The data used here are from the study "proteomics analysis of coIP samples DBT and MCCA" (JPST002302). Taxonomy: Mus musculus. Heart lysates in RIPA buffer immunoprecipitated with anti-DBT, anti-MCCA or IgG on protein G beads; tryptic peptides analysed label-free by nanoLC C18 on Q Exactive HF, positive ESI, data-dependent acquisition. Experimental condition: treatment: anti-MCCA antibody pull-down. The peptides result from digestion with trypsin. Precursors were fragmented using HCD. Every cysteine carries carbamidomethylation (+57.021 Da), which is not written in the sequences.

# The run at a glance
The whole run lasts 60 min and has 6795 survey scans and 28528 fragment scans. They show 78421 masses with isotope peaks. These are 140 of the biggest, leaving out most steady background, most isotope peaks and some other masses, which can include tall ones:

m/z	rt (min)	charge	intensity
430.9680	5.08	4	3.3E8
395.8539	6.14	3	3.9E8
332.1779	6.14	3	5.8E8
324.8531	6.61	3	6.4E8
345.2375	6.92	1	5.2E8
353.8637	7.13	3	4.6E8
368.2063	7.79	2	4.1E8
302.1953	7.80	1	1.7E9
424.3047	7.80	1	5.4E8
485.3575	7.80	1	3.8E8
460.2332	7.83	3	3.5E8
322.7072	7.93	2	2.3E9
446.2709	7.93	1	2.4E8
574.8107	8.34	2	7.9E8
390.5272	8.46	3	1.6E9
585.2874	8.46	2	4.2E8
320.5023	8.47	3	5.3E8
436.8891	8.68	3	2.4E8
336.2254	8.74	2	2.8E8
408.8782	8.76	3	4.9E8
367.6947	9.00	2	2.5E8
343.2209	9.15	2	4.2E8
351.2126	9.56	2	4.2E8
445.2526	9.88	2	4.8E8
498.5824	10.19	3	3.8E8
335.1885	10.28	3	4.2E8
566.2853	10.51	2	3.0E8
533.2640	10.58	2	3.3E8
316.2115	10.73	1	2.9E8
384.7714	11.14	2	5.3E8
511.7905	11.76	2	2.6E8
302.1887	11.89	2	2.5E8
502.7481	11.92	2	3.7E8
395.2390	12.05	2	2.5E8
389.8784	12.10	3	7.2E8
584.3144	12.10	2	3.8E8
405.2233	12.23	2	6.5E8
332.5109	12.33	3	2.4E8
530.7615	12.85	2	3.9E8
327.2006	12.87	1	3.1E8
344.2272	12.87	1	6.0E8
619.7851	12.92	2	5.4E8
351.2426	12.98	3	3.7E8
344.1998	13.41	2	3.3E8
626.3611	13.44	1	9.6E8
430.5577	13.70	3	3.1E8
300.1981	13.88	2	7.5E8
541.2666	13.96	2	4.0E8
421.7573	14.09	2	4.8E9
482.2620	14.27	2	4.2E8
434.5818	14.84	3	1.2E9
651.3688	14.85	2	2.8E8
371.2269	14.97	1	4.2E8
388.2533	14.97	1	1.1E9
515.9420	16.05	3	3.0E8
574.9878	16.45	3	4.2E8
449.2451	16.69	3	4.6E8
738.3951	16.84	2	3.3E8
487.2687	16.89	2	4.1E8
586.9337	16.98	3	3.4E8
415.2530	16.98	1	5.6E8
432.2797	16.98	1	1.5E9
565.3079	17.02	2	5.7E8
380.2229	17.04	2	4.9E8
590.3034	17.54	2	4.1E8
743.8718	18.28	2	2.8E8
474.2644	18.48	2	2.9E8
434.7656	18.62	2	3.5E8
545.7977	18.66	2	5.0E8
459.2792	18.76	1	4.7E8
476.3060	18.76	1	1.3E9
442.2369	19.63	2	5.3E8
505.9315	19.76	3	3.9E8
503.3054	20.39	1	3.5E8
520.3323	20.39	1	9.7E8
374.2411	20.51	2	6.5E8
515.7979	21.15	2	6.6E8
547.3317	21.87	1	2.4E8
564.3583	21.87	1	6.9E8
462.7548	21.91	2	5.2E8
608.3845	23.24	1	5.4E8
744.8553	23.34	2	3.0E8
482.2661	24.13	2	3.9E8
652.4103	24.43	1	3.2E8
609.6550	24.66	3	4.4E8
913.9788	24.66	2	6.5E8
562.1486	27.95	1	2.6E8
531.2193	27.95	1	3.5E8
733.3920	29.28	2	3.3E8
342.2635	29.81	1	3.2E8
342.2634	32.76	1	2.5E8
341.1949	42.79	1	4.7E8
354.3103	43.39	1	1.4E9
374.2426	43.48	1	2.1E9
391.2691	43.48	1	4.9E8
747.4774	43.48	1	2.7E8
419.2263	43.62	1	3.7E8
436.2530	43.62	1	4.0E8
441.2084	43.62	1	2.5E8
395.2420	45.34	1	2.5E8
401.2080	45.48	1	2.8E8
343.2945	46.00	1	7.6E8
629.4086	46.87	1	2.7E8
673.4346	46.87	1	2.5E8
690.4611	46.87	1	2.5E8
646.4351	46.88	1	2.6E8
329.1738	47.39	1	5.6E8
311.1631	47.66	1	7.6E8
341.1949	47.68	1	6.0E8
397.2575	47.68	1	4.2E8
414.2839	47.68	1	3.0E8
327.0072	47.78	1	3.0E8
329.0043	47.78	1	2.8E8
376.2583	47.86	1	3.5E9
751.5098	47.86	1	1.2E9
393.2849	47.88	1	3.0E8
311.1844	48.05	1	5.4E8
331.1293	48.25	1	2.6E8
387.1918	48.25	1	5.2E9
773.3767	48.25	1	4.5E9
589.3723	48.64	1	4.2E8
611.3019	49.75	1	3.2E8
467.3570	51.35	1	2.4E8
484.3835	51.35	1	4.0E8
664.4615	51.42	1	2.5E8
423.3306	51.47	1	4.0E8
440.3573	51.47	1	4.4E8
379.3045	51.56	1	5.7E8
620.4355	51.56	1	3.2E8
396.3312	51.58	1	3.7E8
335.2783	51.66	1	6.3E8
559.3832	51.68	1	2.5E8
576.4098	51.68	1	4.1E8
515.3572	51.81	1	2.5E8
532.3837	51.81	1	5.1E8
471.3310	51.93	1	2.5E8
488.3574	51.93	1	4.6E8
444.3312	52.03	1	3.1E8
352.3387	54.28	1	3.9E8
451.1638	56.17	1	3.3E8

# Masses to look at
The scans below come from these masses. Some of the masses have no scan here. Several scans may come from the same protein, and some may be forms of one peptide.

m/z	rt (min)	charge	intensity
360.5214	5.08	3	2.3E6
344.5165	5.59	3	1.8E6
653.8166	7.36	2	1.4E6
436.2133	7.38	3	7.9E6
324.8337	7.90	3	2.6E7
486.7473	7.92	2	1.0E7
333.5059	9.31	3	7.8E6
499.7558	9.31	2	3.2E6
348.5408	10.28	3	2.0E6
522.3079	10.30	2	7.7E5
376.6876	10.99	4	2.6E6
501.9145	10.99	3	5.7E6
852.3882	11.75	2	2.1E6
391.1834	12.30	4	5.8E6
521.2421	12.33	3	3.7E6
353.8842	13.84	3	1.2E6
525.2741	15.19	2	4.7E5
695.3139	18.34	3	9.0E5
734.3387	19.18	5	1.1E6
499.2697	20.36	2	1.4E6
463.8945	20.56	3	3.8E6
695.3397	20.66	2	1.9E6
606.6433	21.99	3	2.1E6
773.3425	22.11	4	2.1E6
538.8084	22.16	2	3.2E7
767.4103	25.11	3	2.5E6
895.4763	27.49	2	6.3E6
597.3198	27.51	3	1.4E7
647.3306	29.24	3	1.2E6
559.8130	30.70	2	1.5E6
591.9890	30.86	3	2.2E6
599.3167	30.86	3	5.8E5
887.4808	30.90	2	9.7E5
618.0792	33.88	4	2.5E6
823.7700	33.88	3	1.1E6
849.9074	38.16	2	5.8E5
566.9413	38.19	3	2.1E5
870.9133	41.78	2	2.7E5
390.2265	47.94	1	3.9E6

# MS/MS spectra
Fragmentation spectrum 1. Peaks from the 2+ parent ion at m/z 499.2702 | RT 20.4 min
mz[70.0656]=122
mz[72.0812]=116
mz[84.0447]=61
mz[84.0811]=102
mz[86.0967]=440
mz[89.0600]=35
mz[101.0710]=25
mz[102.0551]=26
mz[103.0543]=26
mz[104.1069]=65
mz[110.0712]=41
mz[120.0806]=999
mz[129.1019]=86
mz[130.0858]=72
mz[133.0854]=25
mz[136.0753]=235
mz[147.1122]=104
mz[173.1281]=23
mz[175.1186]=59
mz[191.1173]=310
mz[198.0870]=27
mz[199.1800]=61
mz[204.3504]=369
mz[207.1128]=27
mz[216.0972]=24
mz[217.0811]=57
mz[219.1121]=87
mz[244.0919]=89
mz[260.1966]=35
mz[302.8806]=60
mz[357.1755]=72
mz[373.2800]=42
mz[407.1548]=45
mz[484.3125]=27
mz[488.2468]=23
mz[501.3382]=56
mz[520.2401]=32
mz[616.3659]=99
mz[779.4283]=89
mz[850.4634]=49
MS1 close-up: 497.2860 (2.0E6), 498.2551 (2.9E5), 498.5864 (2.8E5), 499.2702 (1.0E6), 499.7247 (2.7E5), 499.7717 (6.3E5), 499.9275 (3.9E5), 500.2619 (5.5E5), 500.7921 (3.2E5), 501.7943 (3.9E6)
ID: FAYN(+0.98)QLIK
Confidence: 98%
Peak identities: 84.0447: immonium Q-NH3; 84.0811: immonium K-NH3; 86.0967: immonium L/I; 101.0710: immonium Q; 120.0806: immonium F; 129.1019: y1-H2O; 130.0858: y1-NH3; 136.0753: immonium Y; 147.1122: y1; 191.1173: a2; 216.0972: int N(+0.98)Q-CO; 219.1121: b2; 244.0919: int N(+0.98)Q; 260.1966: y2; 357.1755: int N(+0.98)QL; 373.2800: y3; 407.1548: int YN(+0.98)Q; 484.3125: y4-NH3; 501.3382: y4; 520.2401: int YN(+0.98)QL; 616.3659: y5; 779.4283: y6; 850.4634: y7

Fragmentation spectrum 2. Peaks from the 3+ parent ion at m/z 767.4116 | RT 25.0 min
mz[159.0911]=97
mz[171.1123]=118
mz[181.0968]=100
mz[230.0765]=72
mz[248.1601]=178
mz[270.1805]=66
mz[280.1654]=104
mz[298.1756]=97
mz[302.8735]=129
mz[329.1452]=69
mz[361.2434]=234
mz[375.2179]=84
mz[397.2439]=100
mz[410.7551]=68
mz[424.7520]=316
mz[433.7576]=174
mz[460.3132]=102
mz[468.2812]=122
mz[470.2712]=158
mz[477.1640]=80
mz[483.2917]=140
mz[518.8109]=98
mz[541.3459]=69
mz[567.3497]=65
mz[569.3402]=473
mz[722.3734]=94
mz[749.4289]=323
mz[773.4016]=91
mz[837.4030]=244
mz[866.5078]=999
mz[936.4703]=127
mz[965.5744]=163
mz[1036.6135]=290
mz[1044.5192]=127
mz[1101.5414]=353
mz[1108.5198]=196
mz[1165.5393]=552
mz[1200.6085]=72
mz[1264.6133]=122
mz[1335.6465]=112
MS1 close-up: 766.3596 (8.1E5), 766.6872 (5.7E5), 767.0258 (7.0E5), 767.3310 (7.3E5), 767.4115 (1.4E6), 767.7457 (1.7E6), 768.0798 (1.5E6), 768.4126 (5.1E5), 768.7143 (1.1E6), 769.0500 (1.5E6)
ID: KQNVVPTVVAVGGDVDM(+15.99)DVLTK
Confidence: 99%
Peak identities: 171.1123: int VA; 230.0765: int GGD; 248.1601: y2; 270.1805: int VVA; 280.1654: int VPT-H2O; 298.1756: int VPT; 329.1452: int VGGD; 361.2434: y3; 375.2179: b7-H2O^2; 397.2439: int VVPT; 424.7520: b8-H2O^2; 433.7576: b8^2; 460.3132: y4; 468.2812: int PTVVA; 470.2712: b4; 477.1640: int DVDM(+15.99); 483.2917: b9^2; 518.8109: b10^2; 541.3459: a5; 567.3497: int PTVVAV; 569.3402: b5; 722.3734: y6; 749.4289: b7-H2O; 773.4016: y7-CH4SO; 837.4030: y7; 866.5078: b8; 936.4703: y8; 965.5744: b9; 1036.6135: b10; 1044.5192: y10-CH4SO; 1101.5414: y11-CH4SO; 1108.5198: y10; 1165.5393: y11; 1200.6085: y12-CH4SO; 1264.6133: y12; 1335.6465: y13

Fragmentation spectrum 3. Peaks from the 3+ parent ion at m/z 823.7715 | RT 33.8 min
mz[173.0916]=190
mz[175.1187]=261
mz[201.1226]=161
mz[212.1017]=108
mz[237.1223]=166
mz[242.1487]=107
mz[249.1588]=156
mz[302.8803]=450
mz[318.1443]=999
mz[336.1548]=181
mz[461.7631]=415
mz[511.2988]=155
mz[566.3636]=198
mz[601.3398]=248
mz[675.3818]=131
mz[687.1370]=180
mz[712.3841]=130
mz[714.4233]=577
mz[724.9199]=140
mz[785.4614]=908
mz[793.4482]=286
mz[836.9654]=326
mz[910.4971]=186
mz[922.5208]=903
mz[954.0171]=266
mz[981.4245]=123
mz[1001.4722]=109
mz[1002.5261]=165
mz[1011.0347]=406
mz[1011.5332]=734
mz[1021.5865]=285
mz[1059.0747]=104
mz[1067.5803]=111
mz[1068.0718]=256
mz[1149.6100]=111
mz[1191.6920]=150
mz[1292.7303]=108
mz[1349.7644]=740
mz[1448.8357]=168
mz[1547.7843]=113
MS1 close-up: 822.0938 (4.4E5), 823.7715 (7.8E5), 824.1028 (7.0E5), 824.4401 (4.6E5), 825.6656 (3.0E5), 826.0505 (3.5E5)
ID: ATYLNSFSHVGTGIVHAINNVVR
Confidence: 99%
Peak identities: 173.0916: b2; 175.1187: y1; 318.1443: b3-H2O; 336.1548: b3; 461.7631: y8^2; 511.2988: y9^2; 601.3398: y5; 675.3818: y13^2; 714.4233: y6; 724.9199: y14^2; 785.4614: y7; 793.4482: y15^2; 836.9654: y16^2; 910.4971: y17^2; 922.5208: y8; 954.0171: y18^2; 1002.5261: y19-NH3^2; 1011.0347: y19^2; 1011.5332: y19^2+i; 1021.5865: y9; 1067.5803: y20^2; 1191.6920: y11; 1292.7303: y12; 1349.7644: y13; 1448.8357: y14; 1547.7843: b15

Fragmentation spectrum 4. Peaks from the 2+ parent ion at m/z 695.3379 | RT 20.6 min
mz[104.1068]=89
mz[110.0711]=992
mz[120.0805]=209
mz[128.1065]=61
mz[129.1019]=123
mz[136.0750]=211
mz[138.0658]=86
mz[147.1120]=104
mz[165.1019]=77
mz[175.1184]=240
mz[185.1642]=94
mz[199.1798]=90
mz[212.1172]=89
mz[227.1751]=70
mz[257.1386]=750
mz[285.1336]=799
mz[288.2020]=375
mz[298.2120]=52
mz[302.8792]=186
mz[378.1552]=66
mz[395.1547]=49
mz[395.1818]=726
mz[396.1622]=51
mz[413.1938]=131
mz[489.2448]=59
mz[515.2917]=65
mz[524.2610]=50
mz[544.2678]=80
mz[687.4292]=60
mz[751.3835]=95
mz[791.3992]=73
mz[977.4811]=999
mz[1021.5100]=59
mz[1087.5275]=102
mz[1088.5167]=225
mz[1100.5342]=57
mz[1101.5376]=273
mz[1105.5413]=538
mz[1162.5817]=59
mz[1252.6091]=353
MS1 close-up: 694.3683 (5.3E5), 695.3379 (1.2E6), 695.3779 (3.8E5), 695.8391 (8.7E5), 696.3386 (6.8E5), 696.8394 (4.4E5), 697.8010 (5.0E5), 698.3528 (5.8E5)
ID: HFQPEVQWYR
Confidence: 99%
Peak identities: 110.0711: immonium H; 120.0805: immonium F; 136.0750: immonium Y; 175.1184: y1; 257.1386: a2; 285.1336: b2; 395.1818: b3-H2O; 396.1622: b3-NH3; 413.1938: b3; 489.2448: y7^2; 524.2610: y3; 544.2678: y8-H2O^2; 751.3835: y5; 977.4811: y7; 1087.5275: y8-H2O; 1088.5167: y8-NH3; 1105.5413: y8; 1252.6091: y9

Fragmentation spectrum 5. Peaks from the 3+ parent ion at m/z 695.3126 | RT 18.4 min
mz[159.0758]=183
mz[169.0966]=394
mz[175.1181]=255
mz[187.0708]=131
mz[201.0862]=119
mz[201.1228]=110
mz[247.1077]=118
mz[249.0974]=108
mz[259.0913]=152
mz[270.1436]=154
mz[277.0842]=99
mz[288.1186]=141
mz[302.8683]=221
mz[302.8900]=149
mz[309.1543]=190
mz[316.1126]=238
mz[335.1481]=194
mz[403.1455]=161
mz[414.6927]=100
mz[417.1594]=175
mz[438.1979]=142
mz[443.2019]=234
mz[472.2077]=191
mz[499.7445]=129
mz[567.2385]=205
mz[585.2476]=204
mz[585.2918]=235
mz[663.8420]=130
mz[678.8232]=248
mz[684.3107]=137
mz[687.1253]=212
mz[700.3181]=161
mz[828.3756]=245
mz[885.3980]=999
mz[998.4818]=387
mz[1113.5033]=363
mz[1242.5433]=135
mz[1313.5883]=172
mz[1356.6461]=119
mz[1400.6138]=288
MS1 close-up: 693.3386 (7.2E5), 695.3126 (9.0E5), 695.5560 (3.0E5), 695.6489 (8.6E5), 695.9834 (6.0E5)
ID: (+26.02)-AATGEEVSAEDLGGADLHCR
Confidence: 90%
Peak identities: 159.0758: int TG; 169.0966: b2; 175.1181: y1; 187.0708: int GE; 201.0862: int AE; 259.0913: int EE; 270.1436: b3; 288.1186: int TGE; 309.1543: b4-H2O; 316.1126: int GEE; 335.1481: y2; 403.1455: int SAED; 414.6927: y7^2; 417.1594: int TGEE; 438.1979: b5-H2O; 443.2019: y8^2; 472.2077: y3; 499.7445: y9^2; 567.2385: b6-H2O; 585.2476: b6; 585.2918: y4; 684.3107: b7; 700.3181: y5; 828.3756: y7; 885.3980: y8; 998.4818: y9; 1113.5033: y10; 1242.5433: y11; 1313.5883: b14; 1400.6138: y13

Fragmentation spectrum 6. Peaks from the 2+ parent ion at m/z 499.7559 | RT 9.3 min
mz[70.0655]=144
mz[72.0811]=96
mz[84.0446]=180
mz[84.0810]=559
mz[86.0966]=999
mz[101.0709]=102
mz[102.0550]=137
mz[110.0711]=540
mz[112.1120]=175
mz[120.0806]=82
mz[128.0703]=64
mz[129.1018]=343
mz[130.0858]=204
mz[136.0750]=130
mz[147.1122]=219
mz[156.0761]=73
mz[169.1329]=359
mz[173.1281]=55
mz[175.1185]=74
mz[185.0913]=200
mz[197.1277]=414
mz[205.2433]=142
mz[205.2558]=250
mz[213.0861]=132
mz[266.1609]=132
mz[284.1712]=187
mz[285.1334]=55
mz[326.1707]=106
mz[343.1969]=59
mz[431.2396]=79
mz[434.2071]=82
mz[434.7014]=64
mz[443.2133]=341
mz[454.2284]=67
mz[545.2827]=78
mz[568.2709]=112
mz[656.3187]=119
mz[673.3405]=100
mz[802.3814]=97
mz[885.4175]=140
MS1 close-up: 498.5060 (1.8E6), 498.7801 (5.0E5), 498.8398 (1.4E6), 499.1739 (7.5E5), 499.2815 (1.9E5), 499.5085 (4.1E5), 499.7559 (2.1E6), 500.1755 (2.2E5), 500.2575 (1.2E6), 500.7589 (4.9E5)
ID: unassigned

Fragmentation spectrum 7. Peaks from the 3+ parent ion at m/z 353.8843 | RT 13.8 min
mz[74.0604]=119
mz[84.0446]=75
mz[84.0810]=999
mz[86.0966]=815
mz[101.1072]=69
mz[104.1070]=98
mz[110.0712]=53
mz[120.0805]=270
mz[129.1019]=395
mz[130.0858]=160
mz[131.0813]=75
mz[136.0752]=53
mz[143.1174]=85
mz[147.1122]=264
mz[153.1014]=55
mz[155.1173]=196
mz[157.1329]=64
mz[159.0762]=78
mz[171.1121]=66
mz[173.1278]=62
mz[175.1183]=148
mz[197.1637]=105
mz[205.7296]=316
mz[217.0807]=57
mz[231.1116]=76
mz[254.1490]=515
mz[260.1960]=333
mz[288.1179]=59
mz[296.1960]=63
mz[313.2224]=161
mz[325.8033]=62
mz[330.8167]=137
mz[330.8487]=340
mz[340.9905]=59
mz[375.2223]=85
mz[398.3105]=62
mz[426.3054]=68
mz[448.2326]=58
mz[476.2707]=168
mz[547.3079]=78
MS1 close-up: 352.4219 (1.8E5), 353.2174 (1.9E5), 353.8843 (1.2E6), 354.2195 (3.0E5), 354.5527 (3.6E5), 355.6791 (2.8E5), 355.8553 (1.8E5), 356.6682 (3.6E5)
ID: KIALSATDLK
Confidence: 99%
Peak identities: 74.0604: y1^2; 84.0810: immonium K-NH3; 86.0966: immonium L/I; 101.1072: a1; 129.1019: y1-H2O; 130.0858: y1-NH3; 147.1122: y1; 260.1960: y2; 288.1179: int ATD; 296.1960: b3-NH3; 313.2224: b3; 375.2223: y3; 398.3105: a4; 426.3054: b4; 476.2707: y4; 547.3079: y5

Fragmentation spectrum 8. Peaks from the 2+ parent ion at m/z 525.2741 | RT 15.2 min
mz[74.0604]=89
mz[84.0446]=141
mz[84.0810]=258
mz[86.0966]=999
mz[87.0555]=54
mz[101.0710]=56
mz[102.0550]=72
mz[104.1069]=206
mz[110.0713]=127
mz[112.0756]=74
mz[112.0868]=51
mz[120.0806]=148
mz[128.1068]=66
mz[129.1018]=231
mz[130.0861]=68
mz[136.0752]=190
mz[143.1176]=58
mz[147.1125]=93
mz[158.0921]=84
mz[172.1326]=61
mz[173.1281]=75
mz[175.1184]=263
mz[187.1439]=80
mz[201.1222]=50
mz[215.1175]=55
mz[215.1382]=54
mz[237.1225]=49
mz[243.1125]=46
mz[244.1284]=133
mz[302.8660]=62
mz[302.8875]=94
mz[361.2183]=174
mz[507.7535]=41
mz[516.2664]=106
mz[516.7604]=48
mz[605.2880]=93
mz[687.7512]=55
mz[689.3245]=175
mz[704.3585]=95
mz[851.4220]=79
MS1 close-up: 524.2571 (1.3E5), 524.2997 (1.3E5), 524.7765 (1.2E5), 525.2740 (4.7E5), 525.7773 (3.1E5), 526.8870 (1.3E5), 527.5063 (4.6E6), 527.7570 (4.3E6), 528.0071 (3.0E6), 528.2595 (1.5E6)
ID: (+42.01)-RFVEDVSR
Confidence: 85%
Peak identities: 84.0446: immonium E-H2O; 102.0550: immonium E; 112.0868: immonium R-NH3; 120.0806: immonium F; 158.0921: y1-NH3; 175.1184: y1; 361.2183: y3; 516.2664: parent-H2O^2; 516.7604: parent-NH3^2; 605.2880: y5; 689.3245: b5; 704.3585: y6; 851.4220: y7

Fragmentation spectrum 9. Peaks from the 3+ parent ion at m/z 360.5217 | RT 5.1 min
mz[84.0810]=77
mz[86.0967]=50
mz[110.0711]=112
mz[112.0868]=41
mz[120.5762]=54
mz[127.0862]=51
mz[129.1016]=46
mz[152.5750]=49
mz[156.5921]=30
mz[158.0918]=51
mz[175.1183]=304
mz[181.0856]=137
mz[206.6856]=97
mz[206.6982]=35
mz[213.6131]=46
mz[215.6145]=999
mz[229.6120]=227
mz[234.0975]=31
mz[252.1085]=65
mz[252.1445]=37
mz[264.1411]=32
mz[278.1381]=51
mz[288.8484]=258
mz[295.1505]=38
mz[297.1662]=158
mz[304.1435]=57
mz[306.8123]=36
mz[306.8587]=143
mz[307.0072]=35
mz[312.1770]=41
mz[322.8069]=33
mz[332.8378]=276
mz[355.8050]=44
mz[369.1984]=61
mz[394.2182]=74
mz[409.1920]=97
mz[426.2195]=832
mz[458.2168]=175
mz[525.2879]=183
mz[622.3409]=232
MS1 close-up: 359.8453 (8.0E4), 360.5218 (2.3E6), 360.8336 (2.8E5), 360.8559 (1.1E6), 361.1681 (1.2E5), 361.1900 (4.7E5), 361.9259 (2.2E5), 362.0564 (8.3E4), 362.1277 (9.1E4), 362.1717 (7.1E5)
ID: RM(+15.99)GPPVGGHR
Confidence: 99%
Peak identities: 110.0711: immonium H; 112.0868: immonium R-NH3; 152.5750: b2^2; 156.5921: y2^2; 158.0918: y1-NH3; 175.1183: y1; 181.0856: b3^2; 213.6131: y4^2; 229.6120: b4^2; 252.1085: int GGH; 278.1381: b5^2; 295.1505: y2-NH3; 297.1662: b3-CH4SO; 304.1435: b2; 312.1770: y2; 369.1984: y3; 394.2182: b4-CH4SO; 409.1920: y4-NH3; 426.2195: y4; 458.2168: b4; 525.2879: y5; 622.3409: y6

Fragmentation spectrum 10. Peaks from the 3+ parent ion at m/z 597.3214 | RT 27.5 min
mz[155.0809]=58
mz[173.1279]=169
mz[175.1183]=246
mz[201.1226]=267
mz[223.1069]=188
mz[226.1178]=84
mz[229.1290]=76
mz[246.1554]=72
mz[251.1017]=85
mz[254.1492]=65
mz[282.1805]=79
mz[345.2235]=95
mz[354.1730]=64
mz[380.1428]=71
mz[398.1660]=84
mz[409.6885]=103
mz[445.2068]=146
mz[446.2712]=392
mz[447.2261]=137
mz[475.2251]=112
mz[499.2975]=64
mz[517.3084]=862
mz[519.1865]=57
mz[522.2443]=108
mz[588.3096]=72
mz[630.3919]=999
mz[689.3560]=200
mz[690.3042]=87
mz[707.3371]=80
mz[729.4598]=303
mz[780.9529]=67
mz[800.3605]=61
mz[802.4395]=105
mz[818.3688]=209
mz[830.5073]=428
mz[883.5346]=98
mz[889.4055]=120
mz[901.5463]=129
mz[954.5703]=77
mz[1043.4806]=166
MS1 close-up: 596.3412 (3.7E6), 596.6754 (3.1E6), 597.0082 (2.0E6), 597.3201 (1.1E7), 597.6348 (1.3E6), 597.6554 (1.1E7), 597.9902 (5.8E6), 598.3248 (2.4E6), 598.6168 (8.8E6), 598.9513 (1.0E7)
ID: ISVM(+15.99)GGEQAATVLATVAR
Confidence: 99%
Peak identities: 173.1279: a2; 175.1183: y1; 201.1226: b2; 229.1290: y2-NH3; 246.1554: y2; 282.1805: b3-H2O; 345.2235: y3; 446.2712: y4; 447.2261: b4; 499.2975: y5-H2O; 517.3084: y5; 630.3919: y6; 690.3042: b7; 729.4598: y7; 800.3605: b8-H2O; 818.3688: b8; 830.5073: y8; 883.5346: y9-H2O; 889.4055: b9; 901.5463: y9; 954.5703: y10-H2O; 1043.4806: b11-H2O

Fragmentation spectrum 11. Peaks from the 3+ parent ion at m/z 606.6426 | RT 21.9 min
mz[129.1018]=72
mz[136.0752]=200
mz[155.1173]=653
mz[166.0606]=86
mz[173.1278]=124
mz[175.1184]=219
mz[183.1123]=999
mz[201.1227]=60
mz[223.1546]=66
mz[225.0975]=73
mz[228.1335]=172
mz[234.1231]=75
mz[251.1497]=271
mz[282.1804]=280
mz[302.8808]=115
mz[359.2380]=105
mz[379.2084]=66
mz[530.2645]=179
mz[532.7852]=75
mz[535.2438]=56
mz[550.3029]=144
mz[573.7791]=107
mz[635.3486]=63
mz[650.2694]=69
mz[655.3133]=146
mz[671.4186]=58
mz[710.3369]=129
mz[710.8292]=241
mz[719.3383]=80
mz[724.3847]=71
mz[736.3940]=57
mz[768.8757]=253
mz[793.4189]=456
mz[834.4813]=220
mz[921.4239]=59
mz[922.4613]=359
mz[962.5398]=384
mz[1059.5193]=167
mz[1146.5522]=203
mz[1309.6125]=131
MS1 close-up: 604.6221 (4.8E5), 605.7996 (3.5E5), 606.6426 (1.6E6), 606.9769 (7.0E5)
ID: (+26.02)-VGVVQYSHEGTFEAIR
Confidence: 80%
Peak identities: 136.0752: immonium Y; 155.1173: a2; 175.1184: y1; 183.1123: b2; 225.0975: int SH; 228.1335: int VQ; 282.1804: b3; 359.2380: y3; 530.2645: y9^2; 573.7791: y10^2; 635.3486: y5; 655.3133: y11^2; 710.3369: y12-H2O^2; 710.8292: y12-NH3^2; 719.3383: y12^2; 736.3940: y6; 768.8757: y13^2; 793.4189: y7; 922.4613: y8; 1059.5193: y9; 1146.5522: y10; 1309.6125: y11

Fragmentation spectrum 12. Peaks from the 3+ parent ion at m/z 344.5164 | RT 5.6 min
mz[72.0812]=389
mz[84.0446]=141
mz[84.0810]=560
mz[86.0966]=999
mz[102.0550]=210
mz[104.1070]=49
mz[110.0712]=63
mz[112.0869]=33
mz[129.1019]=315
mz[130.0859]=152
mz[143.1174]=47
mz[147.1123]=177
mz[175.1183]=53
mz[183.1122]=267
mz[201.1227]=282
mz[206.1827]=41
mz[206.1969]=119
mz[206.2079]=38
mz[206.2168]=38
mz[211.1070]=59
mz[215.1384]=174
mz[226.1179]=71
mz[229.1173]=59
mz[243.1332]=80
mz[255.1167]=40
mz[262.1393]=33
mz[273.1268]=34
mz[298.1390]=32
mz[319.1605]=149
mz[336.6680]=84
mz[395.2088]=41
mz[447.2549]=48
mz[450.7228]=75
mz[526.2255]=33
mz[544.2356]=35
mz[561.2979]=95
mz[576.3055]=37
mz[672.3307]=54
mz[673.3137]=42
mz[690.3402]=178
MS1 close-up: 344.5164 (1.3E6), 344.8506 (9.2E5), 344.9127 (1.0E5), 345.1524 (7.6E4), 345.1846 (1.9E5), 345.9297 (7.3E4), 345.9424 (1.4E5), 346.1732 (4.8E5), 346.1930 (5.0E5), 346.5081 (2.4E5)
ID: LEVENKGDK
Confidence: 99%
Peak identities: 72.0812: immonium V; 84.0446: immonium E-H2O; 84.0810: immonium K-NH3; 86.0966: immonium L/I; 102.0550: immonium E; 129.1019: y1-H2O; 130.0859: y1-NH3; 147.1123: y1; 201.1227: int EV-CO; 211.1070: int EV-H2O; 215.1384: a2; 229.1173: int EV; 243.1332: b2; 262.1393: y2; 319.1605: y3; 336.6680: y6-H2O^2; 395.2088: y7^2; 447.2549: y4; 450.7228: y8-H2O^2; 561.2979: y5; 672.3307: y6-H2O; 673.3137: y6-NH3; 690.3402: y6

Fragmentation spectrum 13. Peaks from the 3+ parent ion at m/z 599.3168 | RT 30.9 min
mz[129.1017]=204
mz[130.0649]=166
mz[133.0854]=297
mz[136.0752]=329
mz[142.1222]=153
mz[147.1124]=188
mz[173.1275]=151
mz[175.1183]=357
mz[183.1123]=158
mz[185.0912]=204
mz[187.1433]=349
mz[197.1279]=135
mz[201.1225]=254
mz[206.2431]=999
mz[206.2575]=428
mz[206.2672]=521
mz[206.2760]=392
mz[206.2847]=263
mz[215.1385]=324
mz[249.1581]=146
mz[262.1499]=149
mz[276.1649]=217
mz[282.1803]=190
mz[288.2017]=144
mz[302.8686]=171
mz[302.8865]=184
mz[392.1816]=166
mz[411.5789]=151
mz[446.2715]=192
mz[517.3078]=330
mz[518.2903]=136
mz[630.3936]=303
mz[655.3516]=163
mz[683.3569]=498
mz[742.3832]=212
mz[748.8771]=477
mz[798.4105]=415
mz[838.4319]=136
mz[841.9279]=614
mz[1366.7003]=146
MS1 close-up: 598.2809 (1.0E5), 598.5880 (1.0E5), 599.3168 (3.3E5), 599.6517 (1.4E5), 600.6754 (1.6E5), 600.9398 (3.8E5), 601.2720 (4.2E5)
ID: ISVMGGEQAATVLATVAR with a sodium ion in place of a proton (+21.982 Da) (unlocalised)
Confidence: 40%
Peak identities: 173.1275: a2; 175.1183: y1; 183.1123: b2-H2O; 201.1225: b2; 282.1803: b3-H2O; 446.2715: y4; 517.3078: y5; 630.3936: y6; 683.3569: y14^2; 748.8771: y15^2; 798.4105: y16^2; 841.9279: y17^2

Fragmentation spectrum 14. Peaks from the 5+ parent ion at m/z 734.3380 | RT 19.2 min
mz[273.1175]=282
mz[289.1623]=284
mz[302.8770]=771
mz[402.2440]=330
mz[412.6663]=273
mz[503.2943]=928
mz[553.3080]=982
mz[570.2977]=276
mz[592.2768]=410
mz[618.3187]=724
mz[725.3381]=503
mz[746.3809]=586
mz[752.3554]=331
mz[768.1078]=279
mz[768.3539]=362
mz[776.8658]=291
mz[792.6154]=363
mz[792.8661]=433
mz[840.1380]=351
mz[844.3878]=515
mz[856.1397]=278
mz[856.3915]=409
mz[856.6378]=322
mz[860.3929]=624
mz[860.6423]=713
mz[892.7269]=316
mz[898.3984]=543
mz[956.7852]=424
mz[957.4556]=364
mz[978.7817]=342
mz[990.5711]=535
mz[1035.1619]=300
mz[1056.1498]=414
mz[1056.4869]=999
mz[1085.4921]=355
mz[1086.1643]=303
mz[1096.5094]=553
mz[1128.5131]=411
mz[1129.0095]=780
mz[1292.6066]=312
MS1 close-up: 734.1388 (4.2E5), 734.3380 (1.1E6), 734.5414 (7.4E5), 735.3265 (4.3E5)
ID: DIANSPHELYRN(+0.98)NYATM(+15.99)RPDSTEIDQDTINR with an M+1 precursor
Confidence: 50%
Lower-ranked matches: DIANSPHELYRNN(+0.98)YATM(+15.99)RPDSTEIDQDTINR with an M+1 precursor (prob. 15%); DIAN(+0.98)SPHELYRNNYATM(+15.99)RPDSTEIDQDTINR with an M+1 precursor (prob. 15%); DIANSPHELYRNNYATM(+15.99)RPDSTEIDQDTINR with an M+2 precursor (prob. 10%)
Peak identities (first sequence): 273.1175: int ANS; 289.1623: y2; 402.2440: y3; 503.2943: y4; 618.3187: y5; 746.3809: y6; 752.3554: y13^2; 844.3878: y7-NH3; 898.3984: b23^3; 957.4556: y8-NH3; 1056.1498: y26^3; 1056.4869: y26^3+i; 1096.5094: y19-CH4SO^2; 1128.5131: y19^2; 1129.0095: y19^2+i

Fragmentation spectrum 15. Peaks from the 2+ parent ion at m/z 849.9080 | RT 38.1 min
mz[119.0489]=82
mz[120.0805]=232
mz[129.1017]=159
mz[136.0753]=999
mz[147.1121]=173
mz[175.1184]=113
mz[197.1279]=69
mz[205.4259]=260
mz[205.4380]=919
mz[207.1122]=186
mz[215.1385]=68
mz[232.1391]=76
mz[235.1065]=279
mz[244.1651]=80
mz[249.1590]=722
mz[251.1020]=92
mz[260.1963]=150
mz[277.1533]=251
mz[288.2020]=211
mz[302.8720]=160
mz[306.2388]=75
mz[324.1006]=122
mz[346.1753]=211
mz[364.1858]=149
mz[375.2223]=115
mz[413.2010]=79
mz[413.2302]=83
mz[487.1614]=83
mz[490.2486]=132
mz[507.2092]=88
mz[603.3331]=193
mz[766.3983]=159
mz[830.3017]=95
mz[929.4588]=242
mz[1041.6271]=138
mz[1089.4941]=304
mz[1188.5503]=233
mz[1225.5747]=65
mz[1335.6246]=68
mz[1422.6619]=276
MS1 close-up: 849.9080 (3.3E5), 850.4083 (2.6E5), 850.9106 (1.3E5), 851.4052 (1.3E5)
ID: LYSFVCYYLDDLK
Confidence: 99%
Peak identities: 120.0805: immonium F; 129.1017: y1-H2O; 136.0753: immonium Y; 147.1121: y1; 207.1122: int SF-CO; 235.1065: int SF; 249.1590: a2; 251.1020: int YS; 260.1963: y2; 277.1533: b2; 324.1006: int CY; 346.1753: b3-H2O; 364.1858: b3; 375.2223: y3; 487.1614: int CYY; 490.2486: y4; 507.2092: int YLDD; 603.3331: y5; 766.3983: y6; 929.4588: y7; 1089.4941: y8; 1188.5503: y9; 1335.6246: y10; 1422.6619: y11

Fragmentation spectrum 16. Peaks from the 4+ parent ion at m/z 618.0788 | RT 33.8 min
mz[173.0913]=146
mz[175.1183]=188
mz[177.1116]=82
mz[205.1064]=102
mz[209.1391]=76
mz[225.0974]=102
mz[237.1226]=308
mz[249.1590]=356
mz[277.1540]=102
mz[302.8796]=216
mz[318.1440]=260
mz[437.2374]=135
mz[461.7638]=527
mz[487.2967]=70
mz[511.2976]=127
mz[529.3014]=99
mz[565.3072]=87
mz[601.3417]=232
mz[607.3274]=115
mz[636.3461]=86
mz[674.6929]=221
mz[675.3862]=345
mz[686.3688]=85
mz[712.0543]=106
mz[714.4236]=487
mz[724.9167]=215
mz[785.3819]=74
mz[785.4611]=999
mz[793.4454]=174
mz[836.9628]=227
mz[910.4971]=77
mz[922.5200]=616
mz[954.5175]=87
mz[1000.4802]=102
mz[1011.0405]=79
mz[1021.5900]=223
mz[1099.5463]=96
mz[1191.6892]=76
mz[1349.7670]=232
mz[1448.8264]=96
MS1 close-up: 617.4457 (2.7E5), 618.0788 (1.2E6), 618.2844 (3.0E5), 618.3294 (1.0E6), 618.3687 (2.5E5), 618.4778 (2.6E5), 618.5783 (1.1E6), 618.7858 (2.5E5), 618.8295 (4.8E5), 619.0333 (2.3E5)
Same neutral mass as scan 3, at another charge and at about the same time. Shared peaks include that scan's y13, y13^2, y14, y14^2, y15^2, y16^2, y17^2 and y19^2.
ID: ATYLNSFSHVGTGIVHAINNVVR
Confidence: 99%
Peak identities: 173.0913: b2; 175.1183: y1; 225.0974: int SH; 249.1590: int YL-CO; 277.1540: int YL; 318.1440: b3-H2O; 461.7638: y8^2; 487.2967: y4; 511.2976: y9^2; 529.3014: y15^3; 601.3417: y5; 607.3274: y17^3; 636.3461: y18^3; 675.3862: y13^2; 712.0543: y20^3; 714.4236: y6; 724.9167: y14^2; 785.4611: y7; 793.4454: y15^2; 836.9628: y16^2; 910.4971: y17^2; 922.5200: y8; 1011.0405: y19^2; 1021.5900: y9; 1191.6892: y11; 1349.7670: y13; 1448.8264: y14

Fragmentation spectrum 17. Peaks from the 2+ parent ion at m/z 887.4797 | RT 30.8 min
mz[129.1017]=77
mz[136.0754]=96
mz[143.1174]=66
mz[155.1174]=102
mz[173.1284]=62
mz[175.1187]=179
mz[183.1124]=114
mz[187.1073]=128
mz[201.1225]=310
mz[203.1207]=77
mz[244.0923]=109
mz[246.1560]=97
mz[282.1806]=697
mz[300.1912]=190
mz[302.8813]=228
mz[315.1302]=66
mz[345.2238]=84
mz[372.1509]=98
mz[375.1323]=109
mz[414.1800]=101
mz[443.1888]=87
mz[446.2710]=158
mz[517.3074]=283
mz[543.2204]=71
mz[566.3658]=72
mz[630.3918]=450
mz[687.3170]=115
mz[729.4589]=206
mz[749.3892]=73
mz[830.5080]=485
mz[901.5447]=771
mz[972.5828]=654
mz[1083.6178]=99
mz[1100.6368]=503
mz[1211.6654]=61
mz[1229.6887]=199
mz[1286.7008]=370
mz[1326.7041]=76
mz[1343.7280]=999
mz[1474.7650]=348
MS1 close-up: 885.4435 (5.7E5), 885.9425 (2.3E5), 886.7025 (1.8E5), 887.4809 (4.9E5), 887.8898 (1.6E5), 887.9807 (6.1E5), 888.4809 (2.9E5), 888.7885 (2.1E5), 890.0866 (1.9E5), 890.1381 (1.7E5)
Against scan 10, the neutral mass is about 16.00 Da lighter. The peaks in common include that scan's y2, y3, y4, y5, y6, y7, y8 and y9.
ID: ISVMGGEQAATVLATVAR
Confidence: 99%
Peak identities: 173.1284: a2; 175.1187: y1; 183.1124: b2-H2O; 187.1073: int SV; 201.1225: b2; 244.0923: int GGE; 246.1560: y2; 282.1806: b3-H2O; 300.1912: b3; 315.1302: int GEQ; 345.2238: y3; 372.1509: int GGEQ; 375.1323: int MGGE; 446.2710: y4; 517.3074: y5; 630.3918: y6; 729.4589: y7; 830.5080: y8; 901.5447: y9; 972.5828: y10; 1083.6178: y11-NH3; 1100.6368: y11; 1211.6654: y12-H2O; 1229.6887: y12; 1286.7008: y13; 1326.7041: y14-NH3; 1343.7280: y14; 1474.7650: y15

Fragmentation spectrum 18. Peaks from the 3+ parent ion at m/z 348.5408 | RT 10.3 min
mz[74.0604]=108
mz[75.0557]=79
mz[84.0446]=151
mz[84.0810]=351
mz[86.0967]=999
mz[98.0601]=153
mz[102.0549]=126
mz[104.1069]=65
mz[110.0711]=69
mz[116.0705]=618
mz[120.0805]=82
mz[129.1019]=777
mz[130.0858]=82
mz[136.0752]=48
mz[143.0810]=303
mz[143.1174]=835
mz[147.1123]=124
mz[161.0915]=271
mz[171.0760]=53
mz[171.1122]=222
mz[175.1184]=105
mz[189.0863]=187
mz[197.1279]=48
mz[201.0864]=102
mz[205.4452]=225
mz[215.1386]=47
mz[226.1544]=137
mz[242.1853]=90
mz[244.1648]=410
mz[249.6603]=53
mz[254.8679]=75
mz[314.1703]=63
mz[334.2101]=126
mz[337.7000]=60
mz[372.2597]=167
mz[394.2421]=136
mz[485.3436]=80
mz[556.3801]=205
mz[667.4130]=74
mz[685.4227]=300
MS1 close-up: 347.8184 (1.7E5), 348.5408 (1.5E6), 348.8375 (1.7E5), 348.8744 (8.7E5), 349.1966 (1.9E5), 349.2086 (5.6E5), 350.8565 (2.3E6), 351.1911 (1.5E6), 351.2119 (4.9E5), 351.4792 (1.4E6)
ID: STGIEAIKPK
Confidence: 99%
Peak identities: 74.0604: y1^2; 84.0446: immonium E-H2O; 84.0810: immonium K-NH3; 86.0967: immonium L/I; 102.0549: immonium E; 129.1019: y1-H2O; 130.0858: y1-NH3; 147.1123: y1; 161.0915: a2; 171.0760: b2-H2O; 189.0863: b2; 226.1544: y2-H2O; 244.1648: y2; 314.1703: int IEA; 334.2101: y6-H2O^2; 372.2597: y3; 485.3436: y4; 556.3801: y5; 667.4130: y6-H2O; 685.4227: y6

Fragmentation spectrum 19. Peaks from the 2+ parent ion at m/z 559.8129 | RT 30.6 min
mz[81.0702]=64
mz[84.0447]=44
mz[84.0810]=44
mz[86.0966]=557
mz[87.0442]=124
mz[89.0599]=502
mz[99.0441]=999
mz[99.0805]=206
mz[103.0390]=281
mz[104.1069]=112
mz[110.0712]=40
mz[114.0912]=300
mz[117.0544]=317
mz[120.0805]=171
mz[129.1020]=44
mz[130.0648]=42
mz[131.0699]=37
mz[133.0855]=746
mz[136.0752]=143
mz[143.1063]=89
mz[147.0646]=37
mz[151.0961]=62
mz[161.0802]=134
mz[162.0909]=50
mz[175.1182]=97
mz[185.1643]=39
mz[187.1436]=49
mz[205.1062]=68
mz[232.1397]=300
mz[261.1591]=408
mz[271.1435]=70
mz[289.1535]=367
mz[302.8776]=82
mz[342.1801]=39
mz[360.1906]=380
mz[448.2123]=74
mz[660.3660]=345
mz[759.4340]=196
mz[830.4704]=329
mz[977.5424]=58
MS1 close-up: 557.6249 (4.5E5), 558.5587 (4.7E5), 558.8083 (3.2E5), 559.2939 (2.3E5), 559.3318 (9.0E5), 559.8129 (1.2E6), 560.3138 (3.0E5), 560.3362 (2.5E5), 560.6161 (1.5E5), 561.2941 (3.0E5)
ID: (+42.01)-VFAVVITDGR
Confidence: 85%
Peak identities: 86.0966: immonium L/I; 114.0912: a1; 120.0805: immonium F; 175.1182: y1; 232.1397: y2; 261.1591: a2; 271.1435: b2-H2O; 289.1535: b2; 342.1801: b3-H2O; 360.1906: b3; 448.2123: y4; 660.3660: y6; 759.4340: y7; 830.4704: y8; 977.5424: y9

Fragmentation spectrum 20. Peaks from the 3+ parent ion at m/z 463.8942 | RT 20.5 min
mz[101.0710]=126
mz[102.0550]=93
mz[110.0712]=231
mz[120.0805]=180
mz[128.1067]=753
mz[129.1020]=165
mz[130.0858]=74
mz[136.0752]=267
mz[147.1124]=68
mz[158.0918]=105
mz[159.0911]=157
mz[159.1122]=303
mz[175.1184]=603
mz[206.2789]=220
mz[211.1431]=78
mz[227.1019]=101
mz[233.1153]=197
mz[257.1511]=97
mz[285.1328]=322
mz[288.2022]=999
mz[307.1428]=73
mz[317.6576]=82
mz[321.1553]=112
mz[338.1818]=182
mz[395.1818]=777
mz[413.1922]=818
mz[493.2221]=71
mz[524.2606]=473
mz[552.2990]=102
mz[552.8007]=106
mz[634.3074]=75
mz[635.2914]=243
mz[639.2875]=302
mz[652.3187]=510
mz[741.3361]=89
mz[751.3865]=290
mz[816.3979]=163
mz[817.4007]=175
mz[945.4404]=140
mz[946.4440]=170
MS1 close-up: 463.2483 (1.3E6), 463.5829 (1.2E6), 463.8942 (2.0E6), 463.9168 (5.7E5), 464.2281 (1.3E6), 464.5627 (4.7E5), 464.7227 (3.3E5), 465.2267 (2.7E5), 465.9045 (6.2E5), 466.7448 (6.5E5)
The same neutral mass as scan 4, at another charge and at about the same time. Shared peaks include scan 4's b2, b3, y1, y3 and y5.
ID: HFQPEVQWYR
Confidence: 99%
Peak identities: 101.0710: immonium Q; 102.0550: immonium E; 110.0712: immonium H; 120.0805: immonium F; 136.0752: immonium Y; 158.0918: y1-NH3; 159.0911: immonium W; 175.1184: y1; 227.1019: int PE; 285.1328: b2; 321.1553: y2-NH3; 338.1818: y2; 395.1818: b3-H2O; 413.1922: b3; 493.2221: b4-NH3; 524.2606: y3; 634.3074: y4-H2O; 635.2914: y4-NH3; 639.2875: b5; 652.3187: y4; 751.3865: y5

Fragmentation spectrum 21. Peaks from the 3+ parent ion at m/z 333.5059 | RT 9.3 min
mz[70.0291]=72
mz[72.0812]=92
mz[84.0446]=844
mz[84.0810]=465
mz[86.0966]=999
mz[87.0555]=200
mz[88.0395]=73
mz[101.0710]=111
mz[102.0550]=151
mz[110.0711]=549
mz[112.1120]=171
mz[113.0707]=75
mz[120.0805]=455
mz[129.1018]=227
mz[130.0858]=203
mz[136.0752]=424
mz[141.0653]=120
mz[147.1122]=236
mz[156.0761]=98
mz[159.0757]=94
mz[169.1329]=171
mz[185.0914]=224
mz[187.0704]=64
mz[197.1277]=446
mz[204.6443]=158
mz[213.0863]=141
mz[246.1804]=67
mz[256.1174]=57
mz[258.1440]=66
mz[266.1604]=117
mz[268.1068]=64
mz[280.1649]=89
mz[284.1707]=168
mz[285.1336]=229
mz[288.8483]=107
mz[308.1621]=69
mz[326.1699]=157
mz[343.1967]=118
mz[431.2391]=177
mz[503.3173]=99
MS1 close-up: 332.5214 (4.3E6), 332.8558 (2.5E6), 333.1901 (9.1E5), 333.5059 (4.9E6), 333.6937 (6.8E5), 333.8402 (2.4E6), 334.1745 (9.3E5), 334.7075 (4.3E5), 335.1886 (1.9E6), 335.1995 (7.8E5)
ID: (+26.02)-LGEQNFHK
Confidence: 85%
Peak identities: 84.0446: immonium E-H2O; 84.0810: immonium K-NH3; 86.0966: immonium L/I; 87.0555: immonium N; 101.0710: immonium Q; 102.0550: immonium E; 110.0711: immonium H; 112.1120: a1; 120.0805: immonium F; 129.1018: y1-H2O; 130.0858: y1-NH3; 147.1122: y1; 159.0757: int GE-CO; 169.1329: a2; 187.0704: int GE; 197.1277: b2; 266.1604: y2-H2O; 284.1707: y2; 285.1336: int FH; 308.1621: b3-H2O; 326.1699: b3; 431.2391: y3

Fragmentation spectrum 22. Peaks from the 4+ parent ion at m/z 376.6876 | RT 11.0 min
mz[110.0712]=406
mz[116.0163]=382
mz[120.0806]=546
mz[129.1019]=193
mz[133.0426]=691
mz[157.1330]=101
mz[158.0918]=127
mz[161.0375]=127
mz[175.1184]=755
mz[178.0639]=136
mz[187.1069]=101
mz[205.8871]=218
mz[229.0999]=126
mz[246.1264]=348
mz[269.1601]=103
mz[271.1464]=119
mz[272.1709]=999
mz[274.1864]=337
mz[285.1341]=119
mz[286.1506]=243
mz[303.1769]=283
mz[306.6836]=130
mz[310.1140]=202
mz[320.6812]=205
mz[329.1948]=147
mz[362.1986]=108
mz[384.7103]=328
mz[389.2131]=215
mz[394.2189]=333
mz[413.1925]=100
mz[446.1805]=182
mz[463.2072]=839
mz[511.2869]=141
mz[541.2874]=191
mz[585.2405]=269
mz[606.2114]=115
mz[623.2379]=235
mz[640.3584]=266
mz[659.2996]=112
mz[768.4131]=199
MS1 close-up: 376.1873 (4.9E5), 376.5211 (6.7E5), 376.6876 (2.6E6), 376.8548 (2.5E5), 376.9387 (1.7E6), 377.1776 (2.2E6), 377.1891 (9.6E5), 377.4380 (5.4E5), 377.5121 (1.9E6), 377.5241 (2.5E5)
ID: KGAHFVQLCCQR
Confidence: 99%
Peak identities: 110.0712: immonium H; 120.0806: b3-H2O^2; 133.0426: immonium C(cam); 158.0918: y1-NH3; 175.1184: y1; 271.1464: b5^2; 285.1341: int HF; 286.1506: y2-NH3; 303.1769: y2; 320.6812: b6^2; 384.7103: b7^2; 394.2189: b4; 413.1925: int GAHF; 446.1805: y3-NH3; 463.2072: y3; 541.2874: b5; 606.2114: y4-NH3; 623.2379: y4; 640.3584: b6; 768.4131: b7

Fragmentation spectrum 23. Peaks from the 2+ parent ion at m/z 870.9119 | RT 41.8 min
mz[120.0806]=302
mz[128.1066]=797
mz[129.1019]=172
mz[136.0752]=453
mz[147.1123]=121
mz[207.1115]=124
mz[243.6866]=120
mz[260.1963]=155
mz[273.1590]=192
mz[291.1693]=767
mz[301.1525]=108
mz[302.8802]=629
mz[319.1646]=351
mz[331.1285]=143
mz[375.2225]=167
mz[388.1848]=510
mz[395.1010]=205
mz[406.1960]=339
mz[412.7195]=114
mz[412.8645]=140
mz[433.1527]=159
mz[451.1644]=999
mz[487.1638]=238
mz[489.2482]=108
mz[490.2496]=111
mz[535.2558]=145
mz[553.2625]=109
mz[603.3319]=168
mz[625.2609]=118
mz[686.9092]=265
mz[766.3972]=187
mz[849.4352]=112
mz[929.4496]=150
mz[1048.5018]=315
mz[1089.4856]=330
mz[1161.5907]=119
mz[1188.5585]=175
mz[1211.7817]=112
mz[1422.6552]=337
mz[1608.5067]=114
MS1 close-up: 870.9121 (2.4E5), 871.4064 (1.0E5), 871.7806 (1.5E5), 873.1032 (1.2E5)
Against scan 15, the neutral mass is about 42.01 Da heavier. Shared peaks include that scan's y3, y4, y5, y6, y7, y8, y9 and y11. Shifted by that mass: scan 15's b2 to 319.1646, b3 to 406.1960.
ID: (+42.01)-LYSFVCYYLDDLK
Confidence: 80%
Peak identities: 120.0806: immonium F; 128.1066: a1; 129.1019: y1-H2O; 136.0752: immonium Y; 147.1123: y1; 260.1963: y2; 291.1693: a2; 301.1525: b2-H2O; 319.1646: b2; 375.2225: y3; 388.1848: b3-H2O; 406.1960: b3; 487.1638: int CYY; 490.2496: y4; 535.2558: b4-H2O; 553.2625: b4; 603.3319: y5; 766.3972: y6; 929.4496: y7; 1089.4856: y8; 1188.5585: y9; 1422.6552: y11

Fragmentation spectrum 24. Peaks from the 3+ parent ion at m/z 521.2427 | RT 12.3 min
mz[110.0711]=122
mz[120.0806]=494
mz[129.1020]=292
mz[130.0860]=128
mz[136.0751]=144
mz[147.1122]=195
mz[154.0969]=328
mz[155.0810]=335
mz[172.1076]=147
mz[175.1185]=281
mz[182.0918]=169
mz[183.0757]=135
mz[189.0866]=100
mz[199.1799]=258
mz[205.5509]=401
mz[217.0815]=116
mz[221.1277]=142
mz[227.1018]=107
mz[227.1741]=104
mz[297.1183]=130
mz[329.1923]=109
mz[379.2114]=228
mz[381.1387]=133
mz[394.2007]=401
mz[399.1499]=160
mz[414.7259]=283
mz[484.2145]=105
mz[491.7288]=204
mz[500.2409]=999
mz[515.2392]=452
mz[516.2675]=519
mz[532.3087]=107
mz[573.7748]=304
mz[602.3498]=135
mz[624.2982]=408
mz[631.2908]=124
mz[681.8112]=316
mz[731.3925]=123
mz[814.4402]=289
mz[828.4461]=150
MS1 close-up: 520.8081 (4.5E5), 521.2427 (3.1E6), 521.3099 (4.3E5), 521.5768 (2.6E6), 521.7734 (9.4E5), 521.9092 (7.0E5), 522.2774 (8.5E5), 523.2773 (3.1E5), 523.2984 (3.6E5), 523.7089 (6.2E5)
ID: QADTFPDRDHFGR
Confidence: 99%
Peak identities: 110.0711: immonium H; 120.0806: immonium F; 172.1076: a2; 175.1185: y1; 182.0918: b2-H2O; 183.0757: b2-NH3; 189.0866: int DT-CO; 217.0815: int DT; 297.1183: b3-H2O; 379.2114: y3; 394.2007: y6^2; 399.1499: b4-NH3; 484.2145: int PDRD; 491.7288: y8-NH3^2; 500.2409: y8^2; 515.2392: parent-H2O^3; 516.2675: y4; 573.7748: y9^2; 624.2982: y10^2; 631.2908: y5; 681.8112: y11^2

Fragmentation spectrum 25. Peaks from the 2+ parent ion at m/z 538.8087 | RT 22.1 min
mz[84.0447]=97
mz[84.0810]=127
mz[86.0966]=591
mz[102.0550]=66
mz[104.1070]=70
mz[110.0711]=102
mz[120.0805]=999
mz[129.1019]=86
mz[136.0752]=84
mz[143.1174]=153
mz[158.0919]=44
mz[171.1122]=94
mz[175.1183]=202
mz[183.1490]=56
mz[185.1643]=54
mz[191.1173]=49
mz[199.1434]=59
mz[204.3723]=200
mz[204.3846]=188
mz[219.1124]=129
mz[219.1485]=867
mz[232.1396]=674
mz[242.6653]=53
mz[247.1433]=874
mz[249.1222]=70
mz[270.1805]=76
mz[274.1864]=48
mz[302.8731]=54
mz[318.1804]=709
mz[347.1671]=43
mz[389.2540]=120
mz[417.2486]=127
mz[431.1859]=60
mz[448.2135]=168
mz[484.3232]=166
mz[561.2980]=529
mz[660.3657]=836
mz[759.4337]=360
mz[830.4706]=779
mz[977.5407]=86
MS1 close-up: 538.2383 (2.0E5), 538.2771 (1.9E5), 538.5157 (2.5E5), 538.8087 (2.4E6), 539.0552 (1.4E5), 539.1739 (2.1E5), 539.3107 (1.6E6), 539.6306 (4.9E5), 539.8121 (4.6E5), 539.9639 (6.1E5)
Compared with scan 19, the neutral mass is about 42.01 Da lighter. Recurring here: scan 19's y1, y2, y4, y6, y7, y8 and y9. Shifted by that mass: that scan's b2 to 247.1433, b3 to 318.1804.
ID: VFAVVITDGR
Confidence: 99%
Peak identities: 86.0966: immonium L/I; 120.0805: immonium F; 143.1174: int AV-CO; 158.0919: y1-NH3; 171.1122: int AV; 175.1183: y1; 191.1173: int FA-CO; 199.1434: int VV; 219.1124: int FA; 219.1485: a2; 232.1396: y2; 247.1433: b2; 270.1805: int AVV; 318.1804: b3; 347.1671: y3; 389.2540: a4; 417.2486: b4; 431.1859: y4-NH3; 448.2135: y4; 561.2980: y5; 660.3657: y6; 759.4337: y7; 830.4706: y8; 977.5407: y9

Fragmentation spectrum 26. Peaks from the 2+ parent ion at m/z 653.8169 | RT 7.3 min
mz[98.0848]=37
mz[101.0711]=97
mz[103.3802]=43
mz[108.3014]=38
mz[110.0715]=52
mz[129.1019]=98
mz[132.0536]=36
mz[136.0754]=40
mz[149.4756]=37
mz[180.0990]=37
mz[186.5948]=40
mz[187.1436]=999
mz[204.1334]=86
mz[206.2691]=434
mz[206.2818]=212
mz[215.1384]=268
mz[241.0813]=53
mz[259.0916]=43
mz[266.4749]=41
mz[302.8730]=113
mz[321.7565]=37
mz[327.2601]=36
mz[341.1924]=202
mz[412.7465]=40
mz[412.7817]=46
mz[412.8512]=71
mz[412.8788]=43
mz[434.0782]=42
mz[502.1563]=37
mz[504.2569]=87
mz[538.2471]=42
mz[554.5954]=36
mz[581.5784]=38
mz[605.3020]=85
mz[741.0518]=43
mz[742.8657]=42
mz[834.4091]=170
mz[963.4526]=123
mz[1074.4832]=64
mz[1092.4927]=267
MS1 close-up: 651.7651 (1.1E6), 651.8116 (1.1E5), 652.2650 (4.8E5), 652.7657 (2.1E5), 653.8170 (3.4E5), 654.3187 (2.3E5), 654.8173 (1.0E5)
ID: TLEETQTYHGK
Confidence: 99%
Peak identities: 101.0711: immonium Q; 110.0715: immonium H; 129.1019: y1-H2O; 136.0754: immonium Y; 187.1436: a2; 204.1334: y2; 215.1384: b2; 241.0813: int EE-H2O; 259.0916: int EE; 341.1924: y3; 504.2569: y4; 605.3020: y5; 834.4091: y7; 963.4526: y8; 1074.4832: y9-H2O; 1092.4927: y9

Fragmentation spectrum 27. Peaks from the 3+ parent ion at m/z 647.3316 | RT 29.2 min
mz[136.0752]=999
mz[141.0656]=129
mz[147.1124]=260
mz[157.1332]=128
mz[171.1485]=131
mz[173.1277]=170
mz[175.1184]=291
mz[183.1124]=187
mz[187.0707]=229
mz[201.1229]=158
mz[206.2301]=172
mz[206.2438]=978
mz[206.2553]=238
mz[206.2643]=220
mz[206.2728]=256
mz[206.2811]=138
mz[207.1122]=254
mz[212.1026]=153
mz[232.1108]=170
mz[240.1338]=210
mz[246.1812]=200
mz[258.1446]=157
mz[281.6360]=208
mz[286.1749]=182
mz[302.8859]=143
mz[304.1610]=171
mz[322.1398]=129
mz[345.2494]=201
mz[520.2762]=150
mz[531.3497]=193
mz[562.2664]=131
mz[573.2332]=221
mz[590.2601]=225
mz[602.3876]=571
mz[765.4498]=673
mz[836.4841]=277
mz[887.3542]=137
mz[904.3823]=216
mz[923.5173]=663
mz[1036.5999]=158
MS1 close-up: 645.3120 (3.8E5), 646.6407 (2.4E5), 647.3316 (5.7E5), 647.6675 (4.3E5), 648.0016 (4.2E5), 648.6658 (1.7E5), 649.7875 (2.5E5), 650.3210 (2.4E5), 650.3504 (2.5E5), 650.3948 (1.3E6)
ID: ASAM(+15.99)NVQGELSAYASVVVK
Confidence: 99%
Peak identities: 136.0752: immonium Y; 141.0656: b2-H2O; 147.1124: y1; 173.1277: y3^2; 183.1124: int LS-H2O; 187.0707: int GE; 201.1229: int LS; 212.1026: b3-H2O; 240.1338: int ASV-H2O; 246.1812: y2; 258.1446: int ASV; 286.1749: int SVV; 322.1398: int SAY; 345.2494: y3; 531.3497: y5; 562.2664: a6; 573.2332: b6-NH3; 590.2601: b6; 602.3876: y6; 765.4498: y7; 836.4841: y8; 887.3542: b9-NH3; 904.3823: b9; 923.5173: y9; 1036.5999: y10

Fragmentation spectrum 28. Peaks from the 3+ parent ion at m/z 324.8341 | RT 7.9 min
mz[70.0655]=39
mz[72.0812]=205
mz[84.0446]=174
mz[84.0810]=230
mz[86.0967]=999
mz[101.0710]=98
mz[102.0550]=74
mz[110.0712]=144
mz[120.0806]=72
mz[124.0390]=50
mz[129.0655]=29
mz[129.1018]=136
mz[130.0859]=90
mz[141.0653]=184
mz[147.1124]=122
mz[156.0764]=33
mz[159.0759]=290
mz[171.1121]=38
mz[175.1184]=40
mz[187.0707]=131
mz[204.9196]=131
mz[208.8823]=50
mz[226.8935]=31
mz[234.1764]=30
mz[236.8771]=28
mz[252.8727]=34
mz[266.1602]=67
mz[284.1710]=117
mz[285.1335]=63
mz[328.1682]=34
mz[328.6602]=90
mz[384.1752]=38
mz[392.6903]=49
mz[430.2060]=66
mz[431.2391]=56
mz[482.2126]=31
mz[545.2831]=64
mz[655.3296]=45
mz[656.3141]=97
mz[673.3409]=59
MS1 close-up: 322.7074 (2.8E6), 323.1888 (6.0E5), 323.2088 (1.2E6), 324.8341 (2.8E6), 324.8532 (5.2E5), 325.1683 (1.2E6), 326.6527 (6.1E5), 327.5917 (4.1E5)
Compared with scan 21, this peptide measures about 26.02 Da lighter. The peaks in common include that scan's y1, y2 and y3. Moved by the same mass: that scan's b2 to 171.1121.
ID: LGEQNFHK
Confidence: 99%
Peak identities: 84.0446: immonium E-H2O; 84.0810: immonium K-NH3; 86.0967: immonium L/I; 101.0710: immonium Q; 102.0550: immonium E; 110.0712: immonium H; 120.0806: immonium F; 129.1018: y1-H2O; 130.0859: y1-NH3; 147.1124: y1; 159.0759: int GE-CO; 171.1121: b2; 187.0707: int GE; 266.1602: y2-H2O; 284.1710: y2; 285.1335: int FH; 328.6602: y5-NH3^2; 392.6903: y6-H2O^2; 430.2060: y7^2; 431.2391: y3; 545.2831: y4; 656.3141: y5-NH3; 673.3409: y5

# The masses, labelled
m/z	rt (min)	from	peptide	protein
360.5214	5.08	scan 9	RM(+15.99)GPPVGGHR	Hnrnpl
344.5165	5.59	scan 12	LEVENKGDK	Myom1
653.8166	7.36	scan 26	TLEETQTYHGK	Myom1
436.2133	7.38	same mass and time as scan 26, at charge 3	TLEETQTYHGK	Myom1
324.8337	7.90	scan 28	LGEQNFHK	Col6a2
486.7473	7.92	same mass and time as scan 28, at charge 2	LGEQNFHK	Col6a2
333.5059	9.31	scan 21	(+26.02)-LGEQNFHK	Col6a2
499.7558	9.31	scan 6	no label	-
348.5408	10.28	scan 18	STGIEAIKPK	Cfh
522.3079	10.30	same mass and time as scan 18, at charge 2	STGIEAIKPK	Cfh
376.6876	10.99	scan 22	KGAHFVQLCCQR	Mccc2
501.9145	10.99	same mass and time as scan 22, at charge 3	KGAHFVQLCCQR	Mccc2
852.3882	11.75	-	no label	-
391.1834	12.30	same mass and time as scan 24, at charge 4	QADTFPDRDHFGR	Mccc2
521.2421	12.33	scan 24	QADTFPDRDHFGR	Mccc2
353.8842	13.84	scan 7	KIALSATDLK	Myom1
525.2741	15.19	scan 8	(+42.01)-RFVEDVSR	Col6a2
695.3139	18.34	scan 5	(+26.02)-AATGEEVSAEDLGGADLHCR	Mccc2
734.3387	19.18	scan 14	DIANSPHELYRN(+0.98)NYATM(+15.99)RPDSTEIDQDTINR with an M+1 precursor (uncertain)	Col6a2
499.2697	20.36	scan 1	FAYN(+0.98)QLIK	Col6a2
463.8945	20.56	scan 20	HFQPEVQWYR	Myom1
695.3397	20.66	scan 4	HFQPEVQWYR	Myom1
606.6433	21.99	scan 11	(+26.02)-VGVVQYSHEGTFEAIR (uncertain)	Col6a2, if the peptide is right
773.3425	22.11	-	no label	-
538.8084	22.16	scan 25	VFAVVITDGR	Col6a2
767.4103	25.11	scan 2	KQNVVPTVVAVGGDVDM(+15.99)DVLTK	Col6a2
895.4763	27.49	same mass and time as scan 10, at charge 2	ISVM(+15.99)GGEQAATVLATVAR	Mccc2
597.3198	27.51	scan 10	ISVM(+15.99)GGEQAATVLATVAR	Mccc2
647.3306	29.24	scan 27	ASAM(+15.99)NVQGELSAYASVVVK	Myom1
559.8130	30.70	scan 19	(+42.01)-VFAVVITDGR	Col6a2
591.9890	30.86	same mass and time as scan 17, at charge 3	ISVMGGEQAATVLATVAR	Mccc2
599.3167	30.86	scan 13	ISVMGGEQAATVLATVAR with a sodium ion in place of a proton (+21.982 Da) (unlocalised) (only a guess)	Mccc2, if the peptide is right
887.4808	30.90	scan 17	ISVMGGEQAATVLATVAR	Mccc2
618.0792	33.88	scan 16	ATYLNSFSHVGTGIVHAINNVVR	Col6a2
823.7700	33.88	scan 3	ATYLNSFSHVGTGIVHAINNVVR	Col6a2
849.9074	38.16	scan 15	LYSFVCYYLDDLK	Myom1
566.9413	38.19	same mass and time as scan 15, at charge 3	LYSFVCYYLDDLK	Myom1
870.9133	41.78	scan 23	(+42.01)-LYSFVCYYLDDLK (uncertain)	Myom1, if the peptide is right
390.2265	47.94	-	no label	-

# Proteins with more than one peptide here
- Scans 1, 2, 3, 8, 14, 16, 19, 21, 25 and 28: 7 peptides of Collagen alpha-2(VI) chain (Col6a2, Q02788). These scans cover residues 218-248, 724-731, 740-749, 859-866, 869-876, 923-945 and 981-1002 of its 1034 residues. Scan 11 may belong here too.
- Scans 4, 7, 12, 15, 20, 26 and 27: 6 peptides of Myomesin-1 (Myom1, Q62234). These scans cover residues 238-248, 333-351, 416-425, 1166-1174, 1440-1449 and 1459-1471 of its 1667 residues. Scan 23 may belong here too.
- Scans 5, 10, 17, 22 and 24: 4 peptides of Methylcrotonoyl-CoA carboxylase beta chain, mitochondrial (Mccc2, Q3ULD5). These scans cover residues 181-193, 249-268, 383-394 and 470-487 of its 563 residues. Scan 13 may belong here too.